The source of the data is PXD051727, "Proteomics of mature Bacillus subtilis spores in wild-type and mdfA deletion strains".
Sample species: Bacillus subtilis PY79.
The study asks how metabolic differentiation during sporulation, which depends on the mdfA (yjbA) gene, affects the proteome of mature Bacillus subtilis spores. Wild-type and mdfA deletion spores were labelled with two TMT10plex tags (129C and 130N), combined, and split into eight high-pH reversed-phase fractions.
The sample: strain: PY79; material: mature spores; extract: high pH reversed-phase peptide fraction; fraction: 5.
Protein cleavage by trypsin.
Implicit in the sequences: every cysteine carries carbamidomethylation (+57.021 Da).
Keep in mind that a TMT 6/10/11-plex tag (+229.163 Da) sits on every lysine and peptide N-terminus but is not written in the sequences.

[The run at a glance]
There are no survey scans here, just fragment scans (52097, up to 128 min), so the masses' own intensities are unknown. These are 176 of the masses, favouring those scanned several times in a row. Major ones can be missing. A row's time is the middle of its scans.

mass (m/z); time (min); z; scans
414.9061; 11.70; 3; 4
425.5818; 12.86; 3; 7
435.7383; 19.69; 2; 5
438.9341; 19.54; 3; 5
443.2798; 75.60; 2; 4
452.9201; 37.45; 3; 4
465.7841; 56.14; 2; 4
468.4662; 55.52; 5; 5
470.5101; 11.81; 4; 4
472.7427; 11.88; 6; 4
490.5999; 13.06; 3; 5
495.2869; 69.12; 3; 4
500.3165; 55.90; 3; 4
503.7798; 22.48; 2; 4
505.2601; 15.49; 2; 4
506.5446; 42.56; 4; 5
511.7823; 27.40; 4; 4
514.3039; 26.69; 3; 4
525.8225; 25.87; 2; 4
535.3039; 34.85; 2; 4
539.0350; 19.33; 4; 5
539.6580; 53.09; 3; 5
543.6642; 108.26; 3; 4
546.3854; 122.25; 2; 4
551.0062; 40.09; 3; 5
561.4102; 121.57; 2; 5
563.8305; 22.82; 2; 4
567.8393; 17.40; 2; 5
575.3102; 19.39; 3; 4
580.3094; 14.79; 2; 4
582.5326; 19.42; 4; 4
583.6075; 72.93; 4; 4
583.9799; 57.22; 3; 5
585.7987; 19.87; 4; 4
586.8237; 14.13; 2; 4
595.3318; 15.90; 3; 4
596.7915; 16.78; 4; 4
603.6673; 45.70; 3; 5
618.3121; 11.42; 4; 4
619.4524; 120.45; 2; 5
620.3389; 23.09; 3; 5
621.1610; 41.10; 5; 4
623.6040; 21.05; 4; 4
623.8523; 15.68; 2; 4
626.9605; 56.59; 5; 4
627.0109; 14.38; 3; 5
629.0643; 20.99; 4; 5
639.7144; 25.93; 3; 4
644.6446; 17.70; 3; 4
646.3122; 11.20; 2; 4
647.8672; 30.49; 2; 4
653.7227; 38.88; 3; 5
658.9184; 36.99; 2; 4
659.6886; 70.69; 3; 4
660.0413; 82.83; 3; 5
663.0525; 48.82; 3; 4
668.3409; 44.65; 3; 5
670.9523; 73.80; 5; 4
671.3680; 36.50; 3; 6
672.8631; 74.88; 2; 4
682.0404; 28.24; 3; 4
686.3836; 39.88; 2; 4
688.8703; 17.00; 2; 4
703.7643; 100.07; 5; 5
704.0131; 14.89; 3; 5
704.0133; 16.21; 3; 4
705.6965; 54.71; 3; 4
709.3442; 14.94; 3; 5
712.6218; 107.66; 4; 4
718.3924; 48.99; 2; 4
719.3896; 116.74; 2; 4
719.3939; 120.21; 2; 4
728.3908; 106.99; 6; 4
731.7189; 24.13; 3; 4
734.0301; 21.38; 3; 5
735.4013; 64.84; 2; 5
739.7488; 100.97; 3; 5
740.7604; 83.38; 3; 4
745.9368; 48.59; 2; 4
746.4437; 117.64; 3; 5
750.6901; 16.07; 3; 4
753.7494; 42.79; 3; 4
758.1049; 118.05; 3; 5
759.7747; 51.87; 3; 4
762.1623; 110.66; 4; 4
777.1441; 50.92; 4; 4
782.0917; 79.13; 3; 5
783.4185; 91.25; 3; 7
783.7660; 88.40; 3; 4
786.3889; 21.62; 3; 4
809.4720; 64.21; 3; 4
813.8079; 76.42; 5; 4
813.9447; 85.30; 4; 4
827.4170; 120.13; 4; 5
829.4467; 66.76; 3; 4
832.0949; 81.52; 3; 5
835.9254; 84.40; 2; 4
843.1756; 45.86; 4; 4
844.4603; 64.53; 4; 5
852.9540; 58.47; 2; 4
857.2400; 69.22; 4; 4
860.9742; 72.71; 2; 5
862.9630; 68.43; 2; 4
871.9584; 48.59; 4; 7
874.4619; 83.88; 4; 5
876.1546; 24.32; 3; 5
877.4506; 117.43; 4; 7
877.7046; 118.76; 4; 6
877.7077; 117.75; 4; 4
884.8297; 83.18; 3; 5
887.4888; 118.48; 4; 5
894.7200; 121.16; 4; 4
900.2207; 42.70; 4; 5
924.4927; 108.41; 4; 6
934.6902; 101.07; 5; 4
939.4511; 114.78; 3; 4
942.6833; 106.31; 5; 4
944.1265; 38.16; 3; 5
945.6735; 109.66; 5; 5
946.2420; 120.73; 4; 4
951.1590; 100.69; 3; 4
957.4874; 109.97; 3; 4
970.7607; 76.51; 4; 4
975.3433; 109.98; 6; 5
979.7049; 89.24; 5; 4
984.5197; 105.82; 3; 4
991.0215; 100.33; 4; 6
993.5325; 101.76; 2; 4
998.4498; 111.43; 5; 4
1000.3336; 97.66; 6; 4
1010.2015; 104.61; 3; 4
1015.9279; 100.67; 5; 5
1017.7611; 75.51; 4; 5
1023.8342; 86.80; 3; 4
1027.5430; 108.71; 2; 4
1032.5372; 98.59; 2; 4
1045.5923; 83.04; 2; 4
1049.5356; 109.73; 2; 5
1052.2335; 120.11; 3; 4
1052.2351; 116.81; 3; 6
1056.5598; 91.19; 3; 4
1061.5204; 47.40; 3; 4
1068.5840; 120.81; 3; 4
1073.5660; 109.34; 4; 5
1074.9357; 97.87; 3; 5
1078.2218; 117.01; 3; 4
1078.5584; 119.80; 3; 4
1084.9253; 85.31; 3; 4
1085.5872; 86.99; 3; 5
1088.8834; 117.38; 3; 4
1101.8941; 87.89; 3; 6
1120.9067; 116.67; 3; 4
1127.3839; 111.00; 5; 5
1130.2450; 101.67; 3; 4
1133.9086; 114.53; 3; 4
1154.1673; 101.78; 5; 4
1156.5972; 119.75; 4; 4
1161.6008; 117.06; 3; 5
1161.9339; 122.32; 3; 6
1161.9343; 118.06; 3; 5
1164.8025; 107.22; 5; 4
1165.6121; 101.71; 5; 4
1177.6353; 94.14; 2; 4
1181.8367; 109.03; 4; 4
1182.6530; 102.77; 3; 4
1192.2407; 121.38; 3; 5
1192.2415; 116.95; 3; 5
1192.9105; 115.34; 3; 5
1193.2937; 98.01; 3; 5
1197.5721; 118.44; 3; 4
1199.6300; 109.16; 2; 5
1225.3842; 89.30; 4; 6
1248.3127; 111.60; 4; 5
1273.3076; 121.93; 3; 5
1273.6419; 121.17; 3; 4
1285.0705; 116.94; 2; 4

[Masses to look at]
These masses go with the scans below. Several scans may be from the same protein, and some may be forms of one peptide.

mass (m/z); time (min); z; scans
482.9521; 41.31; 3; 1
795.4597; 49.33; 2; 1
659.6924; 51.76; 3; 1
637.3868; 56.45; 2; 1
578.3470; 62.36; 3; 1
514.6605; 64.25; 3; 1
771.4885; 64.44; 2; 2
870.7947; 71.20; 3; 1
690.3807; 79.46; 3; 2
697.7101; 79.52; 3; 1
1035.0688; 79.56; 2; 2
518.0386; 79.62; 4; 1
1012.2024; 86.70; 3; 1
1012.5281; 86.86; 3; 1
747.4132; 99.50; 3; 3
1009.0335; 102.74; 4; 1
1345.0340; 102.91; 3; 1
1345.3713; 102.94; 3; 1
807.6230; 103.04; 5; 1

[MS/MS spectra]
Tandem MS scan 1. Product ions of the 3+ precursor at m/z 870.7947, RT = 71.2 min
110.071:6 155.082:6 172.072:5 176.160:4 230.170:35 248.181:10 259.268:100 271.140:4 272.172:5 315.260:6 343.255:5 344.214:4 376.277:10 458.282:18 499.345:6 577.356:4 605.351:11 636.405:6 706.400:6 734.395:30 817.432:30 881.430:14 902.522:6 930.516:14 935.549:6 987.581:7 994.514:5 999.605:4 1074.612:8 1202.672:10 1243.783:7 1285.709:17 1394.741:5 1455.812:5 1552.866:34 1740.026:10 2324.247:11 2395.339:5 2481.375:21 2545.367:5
Annotation:
230.170 whole tag
272.172 y2
315.260 a1
343.255 b1
458.282 b2
577.356 a3
605.351 b3
706.400 a4
734.395 b4
817.432 b5-CH4SO
881.430 b5
930.516 b6-CH4SO
987.581 y6
994.514 b6
1074.612 y7
1202.672 y8
1285.709 y9-CH4SO
1455.812 y11-CH4SO
1552.866 y12-CH4SO
ID: LDFEM[+15.9949]IPGIM[+15.9949]QSTQEKPR, probability 0.99
Source protein: Polyketide biosynthesis 3-hydroxy-3-methylglutaryl-ACP synthase PksG (pksG, P40830)

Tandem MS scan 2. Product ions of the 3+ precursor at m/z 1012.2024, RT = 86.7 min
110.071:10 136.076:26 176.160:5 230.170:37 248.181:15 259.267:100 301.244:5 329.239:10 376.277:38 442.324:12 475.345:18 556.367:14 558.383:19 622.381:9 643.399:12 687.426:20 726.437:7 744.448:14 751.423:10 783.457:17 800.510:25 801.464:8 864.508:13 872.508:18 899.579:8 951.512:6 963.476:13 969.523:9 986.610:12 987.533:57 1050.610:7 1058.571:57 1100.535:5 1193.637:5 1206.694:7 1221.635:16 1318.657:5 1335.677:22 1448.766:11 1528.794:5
Annotation:
136.076 imm(Y)
230.170 whole tag
301.244 a1
329.239 b1
376.277 y1
442.324 b2
475.345 y2
556.367 b3
558.383 y3-CH4SO
622.381 y3
643.399 b4
687.426 y4-CH4SO
726.437 b5-H2O
744.448 b5
751.423 y4
783.457 b6-H2O
800.510 y5-CH4SO
801.464 b6
864.508 y5
872.508 b7
899.579 y6-CH4SO
969.523 b8-H2O
986.610 y7-CH4SO
987.533 b8
1050.610 y7
1058.571 b9
1193.637 a10
1206.694 y9-CH4SO
1221.635 b10
1318.657 b11-NH3
1335.677 b11
1448.766 b12
ID: VLNSTGADAYNLGTGTGYSVLEM[+15.9949]VK, probability 0.99
Source protein: UDP-glucose 4-epimerase (galE, P55180)

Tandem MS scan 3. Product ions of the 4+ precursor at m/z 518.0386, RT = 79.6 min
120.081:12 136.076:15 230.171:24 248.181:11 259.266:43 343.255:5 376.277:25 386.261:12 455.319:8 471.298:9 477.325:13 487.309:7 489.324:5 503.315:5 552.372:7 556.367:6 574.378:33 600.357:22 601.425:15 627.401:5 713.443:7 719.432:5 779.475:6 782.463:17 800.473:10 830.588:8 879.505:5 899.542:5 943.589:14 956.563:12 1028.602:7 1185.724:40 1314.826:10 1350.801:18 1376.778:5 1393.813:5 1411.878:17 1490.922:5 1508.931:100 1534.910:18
Annotation:
120.081 imm(F)
136.076 imm(Y)
230.171 whole tag
343.255 b1
376.277 y1
477.325 y2
556.367 y3-H2O
574.378 y3
600.357 b3
713.443 b4
719.432 y4-H2O
782.463 b5-H2O
800.473 b5
899.542 b6
1028.602 b7-H2O
ID: LEQLSVFGNDYPTK, probability 0.99
Source protein: UDP-glucose 4-epimerase (galE, P55180)

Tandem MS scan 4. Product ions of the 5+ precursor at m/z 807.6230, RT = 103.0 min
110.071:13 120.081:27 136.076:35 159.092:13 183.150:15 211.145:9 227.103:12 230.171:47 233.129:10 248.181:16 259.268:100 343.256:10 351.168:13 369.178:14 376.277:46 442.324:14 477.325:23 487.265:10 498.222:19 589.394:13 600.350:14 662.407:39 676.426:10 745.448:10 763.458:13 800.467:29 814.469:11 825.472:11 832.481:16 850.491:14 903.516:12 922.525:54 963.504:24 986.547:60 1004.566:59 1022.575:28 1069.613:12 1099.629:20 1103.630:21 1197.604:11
Annotation:
120.081 imm(F)
136.076 imm(Y)
183.150 PI-CO internal
211.145 PI internal
227.103 PE internal
230.171 whole tag
343.256 b1
376.277 y1
442.324 b2
477.325 y2
589.394 b3
662.407 y4
676.426 b4
745.448 b5-H2O
763.458 b5
825.472 y5
832.481 b6-H2O
850.491 b6
903.516 b7-H2O
922.525 y6
1004.566 b8-H2O
1022.575 b8
1103.630 b9-H2O
ID: IVFSSSATVYGVPETSPITEDFPLGATNPYGQTK at M+2, probability 0.60 / IVFSSSATVYGVPETSPITEDFPLGATN[+0.9840]PYGQTK at M+1, probability 0.30
Source protein: UDP-glucose 4-epimerase (galE, P55180)

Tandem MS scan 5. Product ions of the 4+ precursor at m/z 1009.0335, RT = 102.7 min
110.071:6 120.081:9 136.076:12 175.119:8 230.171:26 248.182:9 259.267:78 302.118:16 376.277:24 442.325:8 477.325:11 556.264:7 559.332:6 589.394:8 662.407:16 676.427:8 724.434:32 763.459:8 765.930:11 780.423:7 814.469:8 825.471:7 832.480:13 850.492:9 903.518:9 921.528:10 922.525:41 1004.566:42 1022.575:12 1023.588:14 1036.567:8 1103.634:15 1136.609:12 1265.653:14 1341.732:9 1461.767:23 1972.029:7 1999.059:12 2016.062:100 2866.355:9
Annotation:
120.081 imm(F)
136.076 imm(Y)
230.171 whole tag
376.277 y1
442.325 b2
477.325 y2
556.264 PITED internal
589.394 b3
662.407 y4
676.427 b4
763.459 b5
825.471 y5
832.480 b6-H2O
850.492 b6
903.518 b7-H2O
921.528 b7
922.525 y6
1004.566 b8-H2O
1022.575 b8
1023.588 b8 isotope
1036.567 y7
1103.634 b9-H2O
1341.732 b11
ID: IVFSSSATVYGVPETSPITEDFPLGATNPYGQTK at M+1, probability 0.90
Source protein: UDP-glucose 4-epimerase (galE, P55180)

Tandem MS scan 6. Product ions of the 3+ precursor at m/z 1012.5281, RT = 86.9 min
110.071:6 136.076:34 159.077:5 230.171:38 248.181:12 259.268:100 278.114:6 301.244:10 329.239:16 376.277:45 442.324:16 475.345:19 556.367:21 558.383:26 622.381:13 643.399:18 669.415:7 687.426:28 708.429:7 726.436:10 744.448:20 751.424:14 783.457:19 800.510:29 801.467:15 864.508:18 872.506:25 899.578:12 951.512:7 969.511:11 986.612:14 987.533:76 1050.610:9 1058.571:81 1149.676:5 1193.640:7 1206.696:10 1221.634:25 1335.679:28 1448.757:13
Annotation:
136.076 imm(Y)
159.077 TG internal
230.171 whole tag
278.114 YN internal
301.244 a1
329.239 b1
376.277 y1
442.324 b2
475.345 y2
556.367 b3
558.383 y3-CH4SO
622.381 y3
643.399 b4
687.426 y4-CH4SO
726.436 b5-H2O
744.448 b5
751.424 y4
783.457 b6-H2O
800.510 y5-CH4SO
801.467 b6
864.508 y5
872.506 b7
899.578 y6-CH4SO
986.612 y7-CH4SO
987.533 b8
1050.610 y7
1058.571 b9
1149.676 y8-CH4SO
1193.640 a10
1206.696 y9-CH4SO
1221.634 b10
1335.679 b11
1448.757 b12
ID: VLNSTGADAYNLGTGTGYSVLEM[+15.9949]VK at M+1, probability 0.98
Source protein: UDP-glucose 4-epimerase (galE, P55180)

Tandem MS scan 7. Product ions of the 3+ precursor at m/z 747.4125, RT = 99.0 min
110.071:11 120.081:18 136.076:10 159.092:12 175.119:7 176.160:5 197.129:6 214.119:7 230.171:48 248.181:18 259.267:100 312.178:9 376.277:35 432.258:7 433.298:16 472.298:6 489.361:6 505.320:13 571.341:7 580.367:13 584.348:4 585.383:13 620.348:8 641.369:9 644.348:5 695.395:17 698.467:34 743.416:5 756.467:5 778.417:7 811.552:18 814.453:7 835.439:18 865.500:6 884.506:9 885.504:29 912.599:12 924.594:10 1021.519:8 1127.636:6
Annotation:
120.081 imm(F)
230.171 whole tag
376.277 y1
433.298 y2
472.298 b2
580.367 y3
585.383 b3
695.395 y4
698.467 b4
811.552 b5
865.500 y6
912.599 b6
ID: IELLITCSESGIDFGK, probability 0.99
Source protein: Polyketide biosynthesis 3-hydroxy-3-methylglutaryl-ACP synthase PksG (pksG, P40830)

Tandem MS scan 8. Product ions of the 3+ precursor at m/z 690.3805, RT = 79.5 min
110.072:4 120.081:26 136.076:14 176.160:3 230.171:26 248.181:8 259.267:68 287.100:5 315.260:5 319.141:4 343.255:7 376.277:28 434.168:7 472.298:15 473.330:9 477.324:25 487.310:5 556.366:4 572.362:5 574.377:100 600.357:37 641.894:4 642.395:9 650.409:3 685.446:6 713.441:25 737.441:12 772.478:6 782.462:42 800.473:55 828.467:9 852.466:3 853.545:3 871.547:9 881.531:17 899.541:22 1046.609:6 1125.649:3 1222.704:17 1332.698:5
The same neutral mass as scan 3, at another charge and at about the same time. The peaks in common include that scan's b1, b3, b4, b5, b6, y1, y2 and y3.
Annotation:
120.081 imm(F)
136.076 imm(Y)
230.171 whole tag
287.100 GND internal
315.260 a1
319.141 FGN internal
343.255 b1
376.277 y1
434.168 FGND internal
472.298 b2
477.324 y2
556.366 y3-H2O
572.362 a3
574.377 y3
600.357 b3
685.446 a4
713.441 b4
737.441 y4
772.478 a5
782.462 b5-H2O
800.473 b5
852.466 y5
871.547 a6
881.531 b6-H2O
899.541 b6
1046.609 b7
1332.698 b10
ID: LEQLSVFGNDYPTK, probability 0.99
Source protein: UDP-glucose 4-epimerase (galE, P55180)

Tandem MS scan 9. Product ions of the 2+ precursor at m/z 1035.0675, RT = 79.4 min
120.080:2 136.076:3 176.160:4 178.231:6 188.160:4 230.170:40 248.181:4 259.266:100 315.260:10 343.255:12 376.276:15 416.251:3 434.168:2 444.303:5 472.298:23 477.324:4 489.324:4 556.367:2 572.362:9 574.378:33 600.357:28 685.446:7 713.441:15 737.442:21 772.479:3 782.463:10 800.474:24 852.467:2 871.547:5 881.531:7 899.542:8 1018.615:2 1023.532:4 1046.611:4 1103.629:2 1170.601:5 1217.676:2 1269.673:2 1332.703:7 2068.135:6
The same neutral mass as scan 8, in a different charge state and at about the same time. The peaks in common include scan 8's b6, b7, b10, y1, y2, y3, y4 and y5.
Annotation:
120.080 imm(F)
136.076 imm(Y)
230.170 whole tag
315.260 a1
343.255 b1
376.276 y1
434.168 FGND internal
444.303 a2
472.298 b2
477.324 y2
556.367 y3-H2O
572.362 a3
574.378 y3
600.357 b3
685.446 a4
713.441 b4
737.442 y4
772.479 a5
782.463 b5-H2O
800.474 b5
852.467 y5
871.547 a6
881.531 b6-H2O
899.542 b6
1018.615 a7
1023.532 y7
1046.611 b7
1103.629 b8
1170.601 y8
1217.676 b9
1269.673 y9
1332.703 b10
ID: LEQLSVFGNDYPTK, probability 0.99
Source protein: UDP-glucose 4-epimerase (galE, P55180)

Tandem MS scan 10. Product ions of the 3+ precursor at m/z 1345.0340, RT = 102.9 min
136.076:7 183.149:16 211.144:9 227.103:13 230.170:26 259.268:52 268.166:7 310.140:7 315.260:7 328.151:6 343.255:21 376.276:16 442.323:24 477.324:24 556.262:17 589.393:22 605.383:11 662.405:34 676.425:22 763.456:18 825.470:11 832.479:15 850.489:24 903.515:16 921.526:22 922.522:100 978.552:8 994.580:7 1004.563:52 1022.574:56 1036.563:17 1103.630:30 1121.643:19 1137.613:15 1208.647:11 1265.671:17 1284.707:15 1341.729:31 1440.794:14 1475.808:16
Annotation:
136.076 imm(Y)
183.149 PI-CO internal
211.144 PI internal
227.103 PE internal
230.170 whole tag
268.166 PLG internal
310.140 PET-H2O internal
315.260 a1
328.151 PET internal
343.255 b1
376.276 y1
442.323 b2
477.324 y2
556.262 PITED internal
589.393 b3
605.383 y3
662.405 y4
676.425 b4
763.456 b5
825.470 y5
832.479 b6-H2O
850.489 b6
903.515 b7-H2O
921.526 b7
922.522 y6
994.580 a8
1004.563 b8-H2O
1022.574 b8
1036.563 y7
1103.630 b9-H2O
1121.643 b9
1137.613 y8
1208.647 y9
1265.671 y10
1284.707 b10
1341.729 b11
1440.794 b12
1475.808 y12
ID: IVFSSSATVYGVPETSPITEDFPLGATNPYGQTK at M+1, probability 0.99
Source protein: UDP-glucose 4-epimerase (galE, P55180)

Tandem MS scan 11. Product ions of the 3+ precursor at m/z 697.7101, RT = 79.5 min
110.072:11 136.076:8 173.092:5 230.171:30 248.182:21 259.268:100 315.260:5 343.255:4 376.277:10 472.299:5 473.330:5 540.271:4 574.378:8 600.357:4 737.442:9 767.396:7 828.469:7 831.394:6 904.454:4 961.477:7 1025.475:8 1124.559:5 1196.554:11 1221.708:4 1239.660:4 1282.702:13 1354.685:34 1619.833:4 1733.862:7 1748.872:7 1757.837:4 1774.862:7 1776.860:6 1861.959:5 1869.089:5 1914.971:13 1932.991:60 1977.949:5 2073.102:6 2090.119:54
Annotation:
136.076 imm(Y)
230.171 whole tag
315.260 a1
343.255 b1
376.277 y1
472.299 b2
574.378 y3
600.357 b3
737.442 y4
1354.685 b10
1619.833 y12
1748.872 y13
ID: LEQLSVFGNDYPTK plus a sodium ion in place of a proton (+21.982 Da), site not determined, probability 0.40
Source protein: UDP-glucose 4-epimerase (galE, P55180), if the peptide is right

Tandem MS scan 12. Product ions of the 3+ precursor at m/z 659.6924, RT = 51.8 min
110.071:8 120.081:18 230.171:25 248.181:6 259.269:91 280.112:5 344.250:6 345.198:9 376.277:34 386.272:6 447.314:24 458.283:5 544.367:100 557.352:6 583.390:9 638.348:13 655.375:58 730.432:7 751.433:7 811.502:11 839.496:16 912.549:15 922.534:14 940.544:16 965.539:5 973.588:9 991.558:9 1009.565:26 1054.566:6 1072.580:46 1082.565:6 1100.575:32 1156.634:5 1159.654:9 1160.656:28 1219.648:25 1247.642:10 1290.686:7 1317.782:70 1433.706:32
Annotation:
120.081 imm(F)
230.171 whole tag
376.277 y1
386.272 b1
447.314 y2
544.367 y3
638.348 b4-NH3
655.375 b4
730.432 y5
751.433 b5-NH3
811.502 a6
839.496 b6
912.549 a7
922.534 b7-H2O
940.544 b7
1072.580 a8
1082.565 b8-H2O
1100.575 b8
1219.648 a9
1247.642 b9
1433.706 b11
ID: RPGDIATCFADPAK, probability 0.99
Source protein: UDP-glucose 4-epimerase (galE, P55180)

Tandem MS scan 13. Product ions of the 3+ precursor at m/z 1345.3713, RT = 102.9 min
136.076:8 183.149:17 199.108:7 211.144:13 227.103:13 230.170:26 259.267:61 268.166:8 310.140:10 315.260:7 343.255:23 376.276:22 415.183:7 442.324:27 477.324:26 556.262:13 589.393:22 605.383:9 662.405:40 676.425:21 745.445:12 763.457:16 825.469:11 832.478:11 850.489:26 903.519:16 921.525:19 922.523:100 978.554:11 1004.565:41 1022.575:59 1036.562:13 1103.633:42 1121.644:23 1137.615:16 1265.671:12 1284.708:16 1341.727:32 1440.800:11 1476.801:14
Annotation:
136.076 imm(Y)
183.149 PI-CO internal
199.108 PE-CO internal
211.144 PI internal
227.103 PE internal
230.170 whole tag
268.166 PLG internal
315.260 a1
343.255 b1
376.276 y1
415.183 PETS internal
442.324 b2
477.324 y2
556.262 PITED internal
589.393 b3
605.383 y3
662.405 y4
676.425 b4
745.445 b5-H2O
763.457 b5
825.469 y5
832.478 b6-H2O
850.489 b6
903.519 b7-H2O
921.525 b7
922.523 y6
1004.565 b8-H2O
1022.575 b8
1036.562 y7
1103.633 b9-H2O
1121.644 b9
1137.615 y8
1265.671 y10
1284.708 b10
1341.727 b11
1440.800 b12
ID: IVFSSSATVYGVPETSPITEDFPLGATNPYGQTK at M+2, probability 0.99
Source protein: UDP-glucose 4-epimerase (galE, P55180)

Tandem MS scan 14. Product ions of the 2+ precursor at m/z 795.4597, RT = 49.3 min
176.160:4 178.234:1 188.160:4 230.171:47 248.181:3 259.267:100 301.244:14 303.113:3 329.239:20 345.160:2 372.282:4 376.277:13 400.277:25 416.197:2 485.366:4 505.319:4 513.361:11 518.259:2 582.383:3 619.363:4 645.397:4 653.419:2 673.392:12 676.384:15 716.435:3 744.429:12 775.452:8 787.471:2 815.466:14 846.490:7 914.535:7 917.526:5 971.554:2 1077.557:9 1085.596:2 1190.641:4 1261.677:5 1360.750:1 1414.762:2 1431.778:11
Annotation:
230.171 whole tag
301.244 a1
303.113 CAA internal
329.239 b1
345.160 AIC internal
372.282 a2
376.277 y1
400.277 b2
416.197 AICA internal
485.366 a3
505.319 y2
513.361 b3
619.363 y3
645.397 a4
673.392 b4
676.384 y4
716.435 a5
744.429 b5
775.452 y5
787.471 a6
815.466 b6
846.490 y6
914.535 b7
917.526 y7
971.554 b8
1077.557 y8
1085.596 b9
1190.641 y9
1261.677 y10
ID: VAICAAVGNEK, probability 0.99
Source protein: Putative ribosomal N-acetyltransferase YdaF (ydaF, P96579)

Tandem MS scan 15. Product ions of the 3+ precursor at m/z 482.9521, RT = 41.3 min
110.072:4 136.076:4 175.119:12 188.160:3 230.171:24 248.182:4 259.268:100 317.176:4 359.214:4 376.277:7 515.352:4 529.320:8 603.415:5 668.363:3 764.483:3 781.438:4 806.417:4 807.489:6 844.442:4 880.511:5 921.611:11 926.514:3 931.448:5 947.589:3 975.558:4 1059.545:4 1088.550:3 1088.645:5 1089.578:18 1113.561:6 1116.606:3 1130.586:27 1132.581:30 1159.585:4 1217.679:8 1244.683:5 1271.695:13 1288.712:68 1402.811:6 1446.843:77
Annotation:
175.119 y1
230.171 whole tag
359.214 b1
515.352 y2-NH3
529.320 b3
603.415 y3
844.442 b5
975.558 y6
1088.645 y7
1446.843 parent
ID: ELGWEAKR, probability 0.90
Source protein: UDP-glucose 4-epimerase (galE, P55180)

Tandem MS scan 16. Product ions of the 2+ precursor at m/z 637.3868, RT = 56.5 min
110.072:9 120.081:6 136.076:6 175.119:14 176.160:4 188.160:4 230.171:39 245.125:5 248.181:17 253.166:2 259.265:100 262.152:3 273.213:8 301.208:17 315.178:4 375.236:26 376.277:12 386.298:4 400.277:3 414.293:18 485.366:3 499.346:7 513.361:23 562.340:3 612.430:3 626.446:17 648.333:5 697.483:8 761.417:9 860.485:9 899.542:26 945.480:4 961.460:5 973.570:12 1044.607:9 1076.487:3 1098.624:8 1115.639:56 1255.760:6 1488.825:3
Annotation:
175.119 y1
230.171 whole tag
245.125 y2-NH3
262.152 y2
273.213 a1
301.208 b1
375.236 y3
386.298 a2
414.293 b2
485.366 a3
513.361 b3
626.446 b4
648.333 y6
697.483 b5
761.417 y7
860.485 y8
899.542 b7
973.570 y9
ID: ALVIASDISR, probability 0.99
Source protein: Polyketide biosynthesis 3-hydroxy-3-methylglutaryl-ACP synthase PksG (pksG, P40830)

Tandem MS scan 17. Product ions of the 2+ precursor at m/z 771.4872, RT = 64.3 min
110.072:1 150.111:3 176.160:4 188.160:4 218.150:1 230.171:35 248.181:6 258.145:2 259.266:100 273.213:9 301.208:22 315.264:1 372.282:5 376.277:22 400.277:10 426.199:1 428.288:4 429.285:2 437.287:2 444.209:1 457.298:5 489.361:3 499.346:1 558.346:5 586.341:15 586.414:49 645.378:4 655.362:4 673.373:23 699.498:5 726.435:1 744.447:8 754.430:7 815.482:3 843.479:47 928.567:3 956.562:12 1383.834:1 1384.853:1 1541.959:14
Annotation:
230.171 whole tag
258.145 SVA internal
273.213 a1
301.208 b1
372.282 a2
376.277 y1
400.277 b2
457.298 b3
489.361 y2
558.346 a4
586.341 b4
586.414 y3
645.378 a5
655.362 b5-H2O
673.373 b5
699.498 y4
754.430 b6-H2O
815.482 a7
843.479 b7
928.567 a8
956.562 b8
ID: AVGESVAIPLK, probability 0.99
Source protein: UDP-glucose 4-epimerase (galE, P55180)

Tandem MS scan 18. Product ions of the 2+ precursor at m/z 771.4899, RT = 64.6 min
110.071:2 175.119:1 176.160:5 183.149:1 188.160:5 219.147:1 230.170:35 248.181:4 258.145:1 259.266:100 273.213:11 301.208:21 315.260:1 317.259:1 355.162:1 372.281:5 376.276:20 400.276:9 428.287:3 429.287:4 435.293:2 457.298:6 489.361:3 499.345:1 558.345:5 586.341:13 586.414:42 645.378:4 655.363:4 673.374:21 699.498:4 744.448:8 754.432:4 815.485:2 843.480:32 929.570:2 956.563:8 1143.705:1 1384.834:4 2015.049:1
Same precursor as scan 17 and at about the same time. Recurring here: that scan's b4, b5, b7, b8, y1, y2, y3 and y4.
Annotation:
230.170 whole tag
258.145 SVA internal
273.213 a1
301.208 b1
372.281 a2
376.276 y1
400.276 b2
457.298 b3
489.361 y2
558.345 a4
586.341 b4
586.414 y3
645.378 a5
655.363 b5-H2O
673.374 b5
699.498 y4
754.432 b6-H2O
815.485 a7
843.480 b7
956.563 b8
ID: AVGESVAIPLK, probability 0.99
Source protein: UDP-glucose 4-epimerase (galE, P55180)

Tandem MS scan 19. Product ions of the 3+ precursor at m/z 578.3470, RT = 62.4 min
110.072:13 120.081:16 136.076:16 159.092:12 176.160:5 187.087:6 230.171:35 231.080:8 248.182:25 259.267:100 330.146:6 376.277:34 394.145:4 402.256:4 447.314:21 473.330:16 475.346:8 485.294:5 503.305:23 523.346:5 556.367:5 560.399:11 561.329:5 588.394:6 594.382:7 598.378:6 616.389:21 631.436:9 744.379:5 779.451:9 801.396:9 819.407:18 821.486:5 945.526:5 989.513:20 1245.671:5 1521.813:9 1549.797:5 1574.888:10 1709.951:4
Annotation:
230.171 whole tag
376.277 y1
447.314 y2
560.399 y3
631.436 y4
744.379 b6-H2O
801.396 b7-H2O
819.407 b7
989.513 b9
ID: DSTAGTGLGLAIAK, probability 0.90
Source protein: Sensor histidine kinase YvrG (yvrG, O34989)

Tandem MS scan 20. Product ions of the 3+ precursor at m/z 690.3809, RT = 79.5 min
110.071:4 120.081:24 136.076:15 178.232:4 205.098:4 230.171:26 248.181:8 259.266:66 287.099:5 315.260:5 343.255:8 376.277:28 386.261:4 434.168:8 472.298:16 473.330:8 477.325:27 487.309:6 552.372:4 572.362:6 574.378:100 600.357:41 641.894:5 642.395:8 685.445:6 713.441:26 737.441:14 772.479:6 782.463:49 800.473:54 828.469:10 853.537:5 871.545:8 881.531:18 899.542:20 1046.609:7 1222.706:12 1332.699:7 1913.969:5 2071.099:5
Same neutral mass as scan 9, at another charge and at about the same time. The peaks in common include that scan's b5, b6, b7, b10, y1, y2, y3 and y4.
Annotation:
120.081 imm(F)
136.076 imm(Y)
205.098 FG internal
230.171 whole tag
287.099 GND internal
315.260 a1
343.255 b1
376.277 y1
434.168 FGND internal
472.298 b2
477.325 y2
572.362 a3
574.378 y3
600.357 b3
685.445 a4
713.441 b4
737.441 y4
772.479 a5
782.463 b5-H2O
800.473 b5
871.545 a6
881.531 b6-H2O
899.542 b6
1046.609 b7
1332.699 b10
ID: LEQLSVFGNDYPTK, probability 0.99
Source protein: UDP-glucose 4-epimerase (galE, P55180)

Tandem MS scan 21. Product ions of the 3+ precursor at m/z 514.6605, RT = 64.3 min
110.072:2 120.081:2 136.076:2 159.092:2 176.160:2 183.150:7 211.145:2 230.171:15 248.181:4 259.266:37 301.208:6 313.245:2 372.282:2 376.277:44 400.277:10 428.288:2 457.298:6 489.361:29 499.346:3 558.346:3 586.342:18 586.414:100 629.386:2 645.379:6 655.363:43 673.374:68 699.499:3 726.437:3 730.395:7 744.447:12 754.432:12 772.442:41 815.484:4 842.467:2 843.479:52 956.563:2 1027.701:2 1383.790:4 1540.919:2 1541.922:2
Same neutral mass as scan 17, at another charge and at about the same time. Recurring here: scan 17's b4, b5, b7, b8, y1, y2, y3 and y4.
Annotation:
183.150 IP-CO internal
211.145 IP internal
230.171 whole tag
301.208 b1
372.282 a2
376.277 y1
400.277 b2
457.298 b3
489.361 y2
558.346 a4
586.342 b4
586.414 y3
645.379 a5
655.363 b5-H2O
673.374 b5
699.499 y4
744.447 a6
754.432 b6-H2O
772.442 b6
815.484 a7
843.479 b7
956.563 b8
ID: AVGESVAIPLK, probability 0.99
Source protein: UDP-glucose 4-epimerase (galE, P55180)

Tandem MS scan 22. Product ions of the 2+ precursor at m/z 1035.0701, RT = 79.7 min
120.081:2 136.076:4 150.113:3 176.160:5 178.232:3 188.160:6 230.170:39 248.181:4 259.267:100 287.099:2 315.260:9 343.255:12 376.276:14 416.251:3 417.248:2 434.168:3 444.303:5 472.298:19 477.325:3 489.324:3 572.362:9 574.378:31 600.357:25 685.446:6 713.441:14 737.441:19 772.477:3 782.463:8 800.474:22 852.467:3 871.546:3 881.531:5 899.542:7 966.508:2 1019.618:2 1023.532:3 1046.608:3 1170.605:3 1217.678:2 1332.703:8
The same neutral mass as scan 3, at another charge and at about the same time. The peaks in common include that scan's b1, b3, b4, b5, b6, y1, y2 and y3.
Annotation:
120.081 imm(F)
136.076 imm(Y)
230.170 whole tag
287.099 GND internal
315.260 a1
343.255 b1
376.276 y1
434.168 FGND internal
444.303 a2
472.298 b2
477.325 y2
572.362 a3
574.378 y3
600.357 b3
685.446 a4
713.441 b4
737.441 y4
772.477 a5
782.463 b5-H2O
800.474 b5
852.467 y5
871.546 a6
881.531 b6-H2O
899.542 b6
966.508 y6
1023.532 y7
1046.608 b7
1170.605 y8
1217.678 b9
1332.703 b10
ID: LEQLSVFGNDYPTK, probability 0.99
Source protein: UDP-glucose 4-epimerase (galE, P55180)

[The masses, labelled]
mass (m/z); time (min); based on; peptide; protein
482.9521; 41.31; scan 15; ELGWEAKR; galE
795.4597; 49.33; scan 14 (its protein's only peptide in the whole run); VAICAAVGNEK; ydaF (rests on one peptide)
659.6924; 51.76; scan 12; RPGDIATCFADPAK; galE
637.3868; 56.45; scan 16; ALVIASDISR; pksG
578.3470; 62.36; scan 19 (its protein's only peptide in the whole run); DSTAGTGLGLAIAK; yvrG (rests on one peptide)
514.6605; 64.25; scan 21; AVGESVAIPLK; galE
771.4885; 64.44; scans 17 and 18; AVGESVAIPLK; galE
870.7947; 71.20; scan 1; LDFEM[+15.9949]IPGIM[+15.9949]QSTQEKPR; pksG
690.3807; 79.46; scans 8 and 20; LEQLSVFGNDYPTK; galE
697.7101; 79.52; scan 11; LEQLSVFGNDYPTK with a sodium ion in place of a proton (+21.982 Da); the site is not settled (only a guess); galE, if the peptide is right
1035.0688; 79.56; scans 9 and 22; LEQLSVFGNDYPTK; galE
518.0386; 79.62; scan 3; LEQLSVFGNDYPTK; galE
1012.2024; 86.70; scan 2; VLNSTGADAYNLGTGTGYSVLEM[+15.9949]VK; galE
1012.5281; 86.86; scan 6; VLNSTGADAYNLGTGTGYSVLEM[+15.9949]VK at M+1; galE
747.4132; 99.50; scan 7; IELLITCSESGIDFGK; pksG
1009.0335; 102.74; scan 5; IVFSSSATVYGVPETSPITEDFPLGATNPYGQTK at M+1; galE
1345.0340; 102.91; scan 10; IVFSSSATVYGVPETSPITEDFPLGATNPYGQTK at M+1; galE
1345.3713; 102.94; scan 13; IVFSSSATVYGVPETSPITEDFPLGATNPYGQTK at M+2; galE
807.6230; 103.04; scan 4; IVFSSSATVYGVPETSPITEDFPLGATNPYGQTK at M+2 (uncertain); galE

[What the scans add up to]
- Scans 1, 7 and 16: 3 peptides of Polyketide biosynthesis 3-hydroxy-3-methylglutaryl-ACP synthase PksG (pksG, P40830). These scans cover residues 74-89, 138-147 and 386-403 of its 420 residues.
- Scans 2, 3, 4, 5, 6, 8, 9, 10, 12, 13, 15, 17, 18, 20, 21 and 22: 6 peptides of UDP-glucose 4-epimerase (galE, P55180). These scans cover residues 85-95, 119-152, 211-224, 249-273, 291-304 and 308-315 of its 339 residues. Scan 11 may belong here too.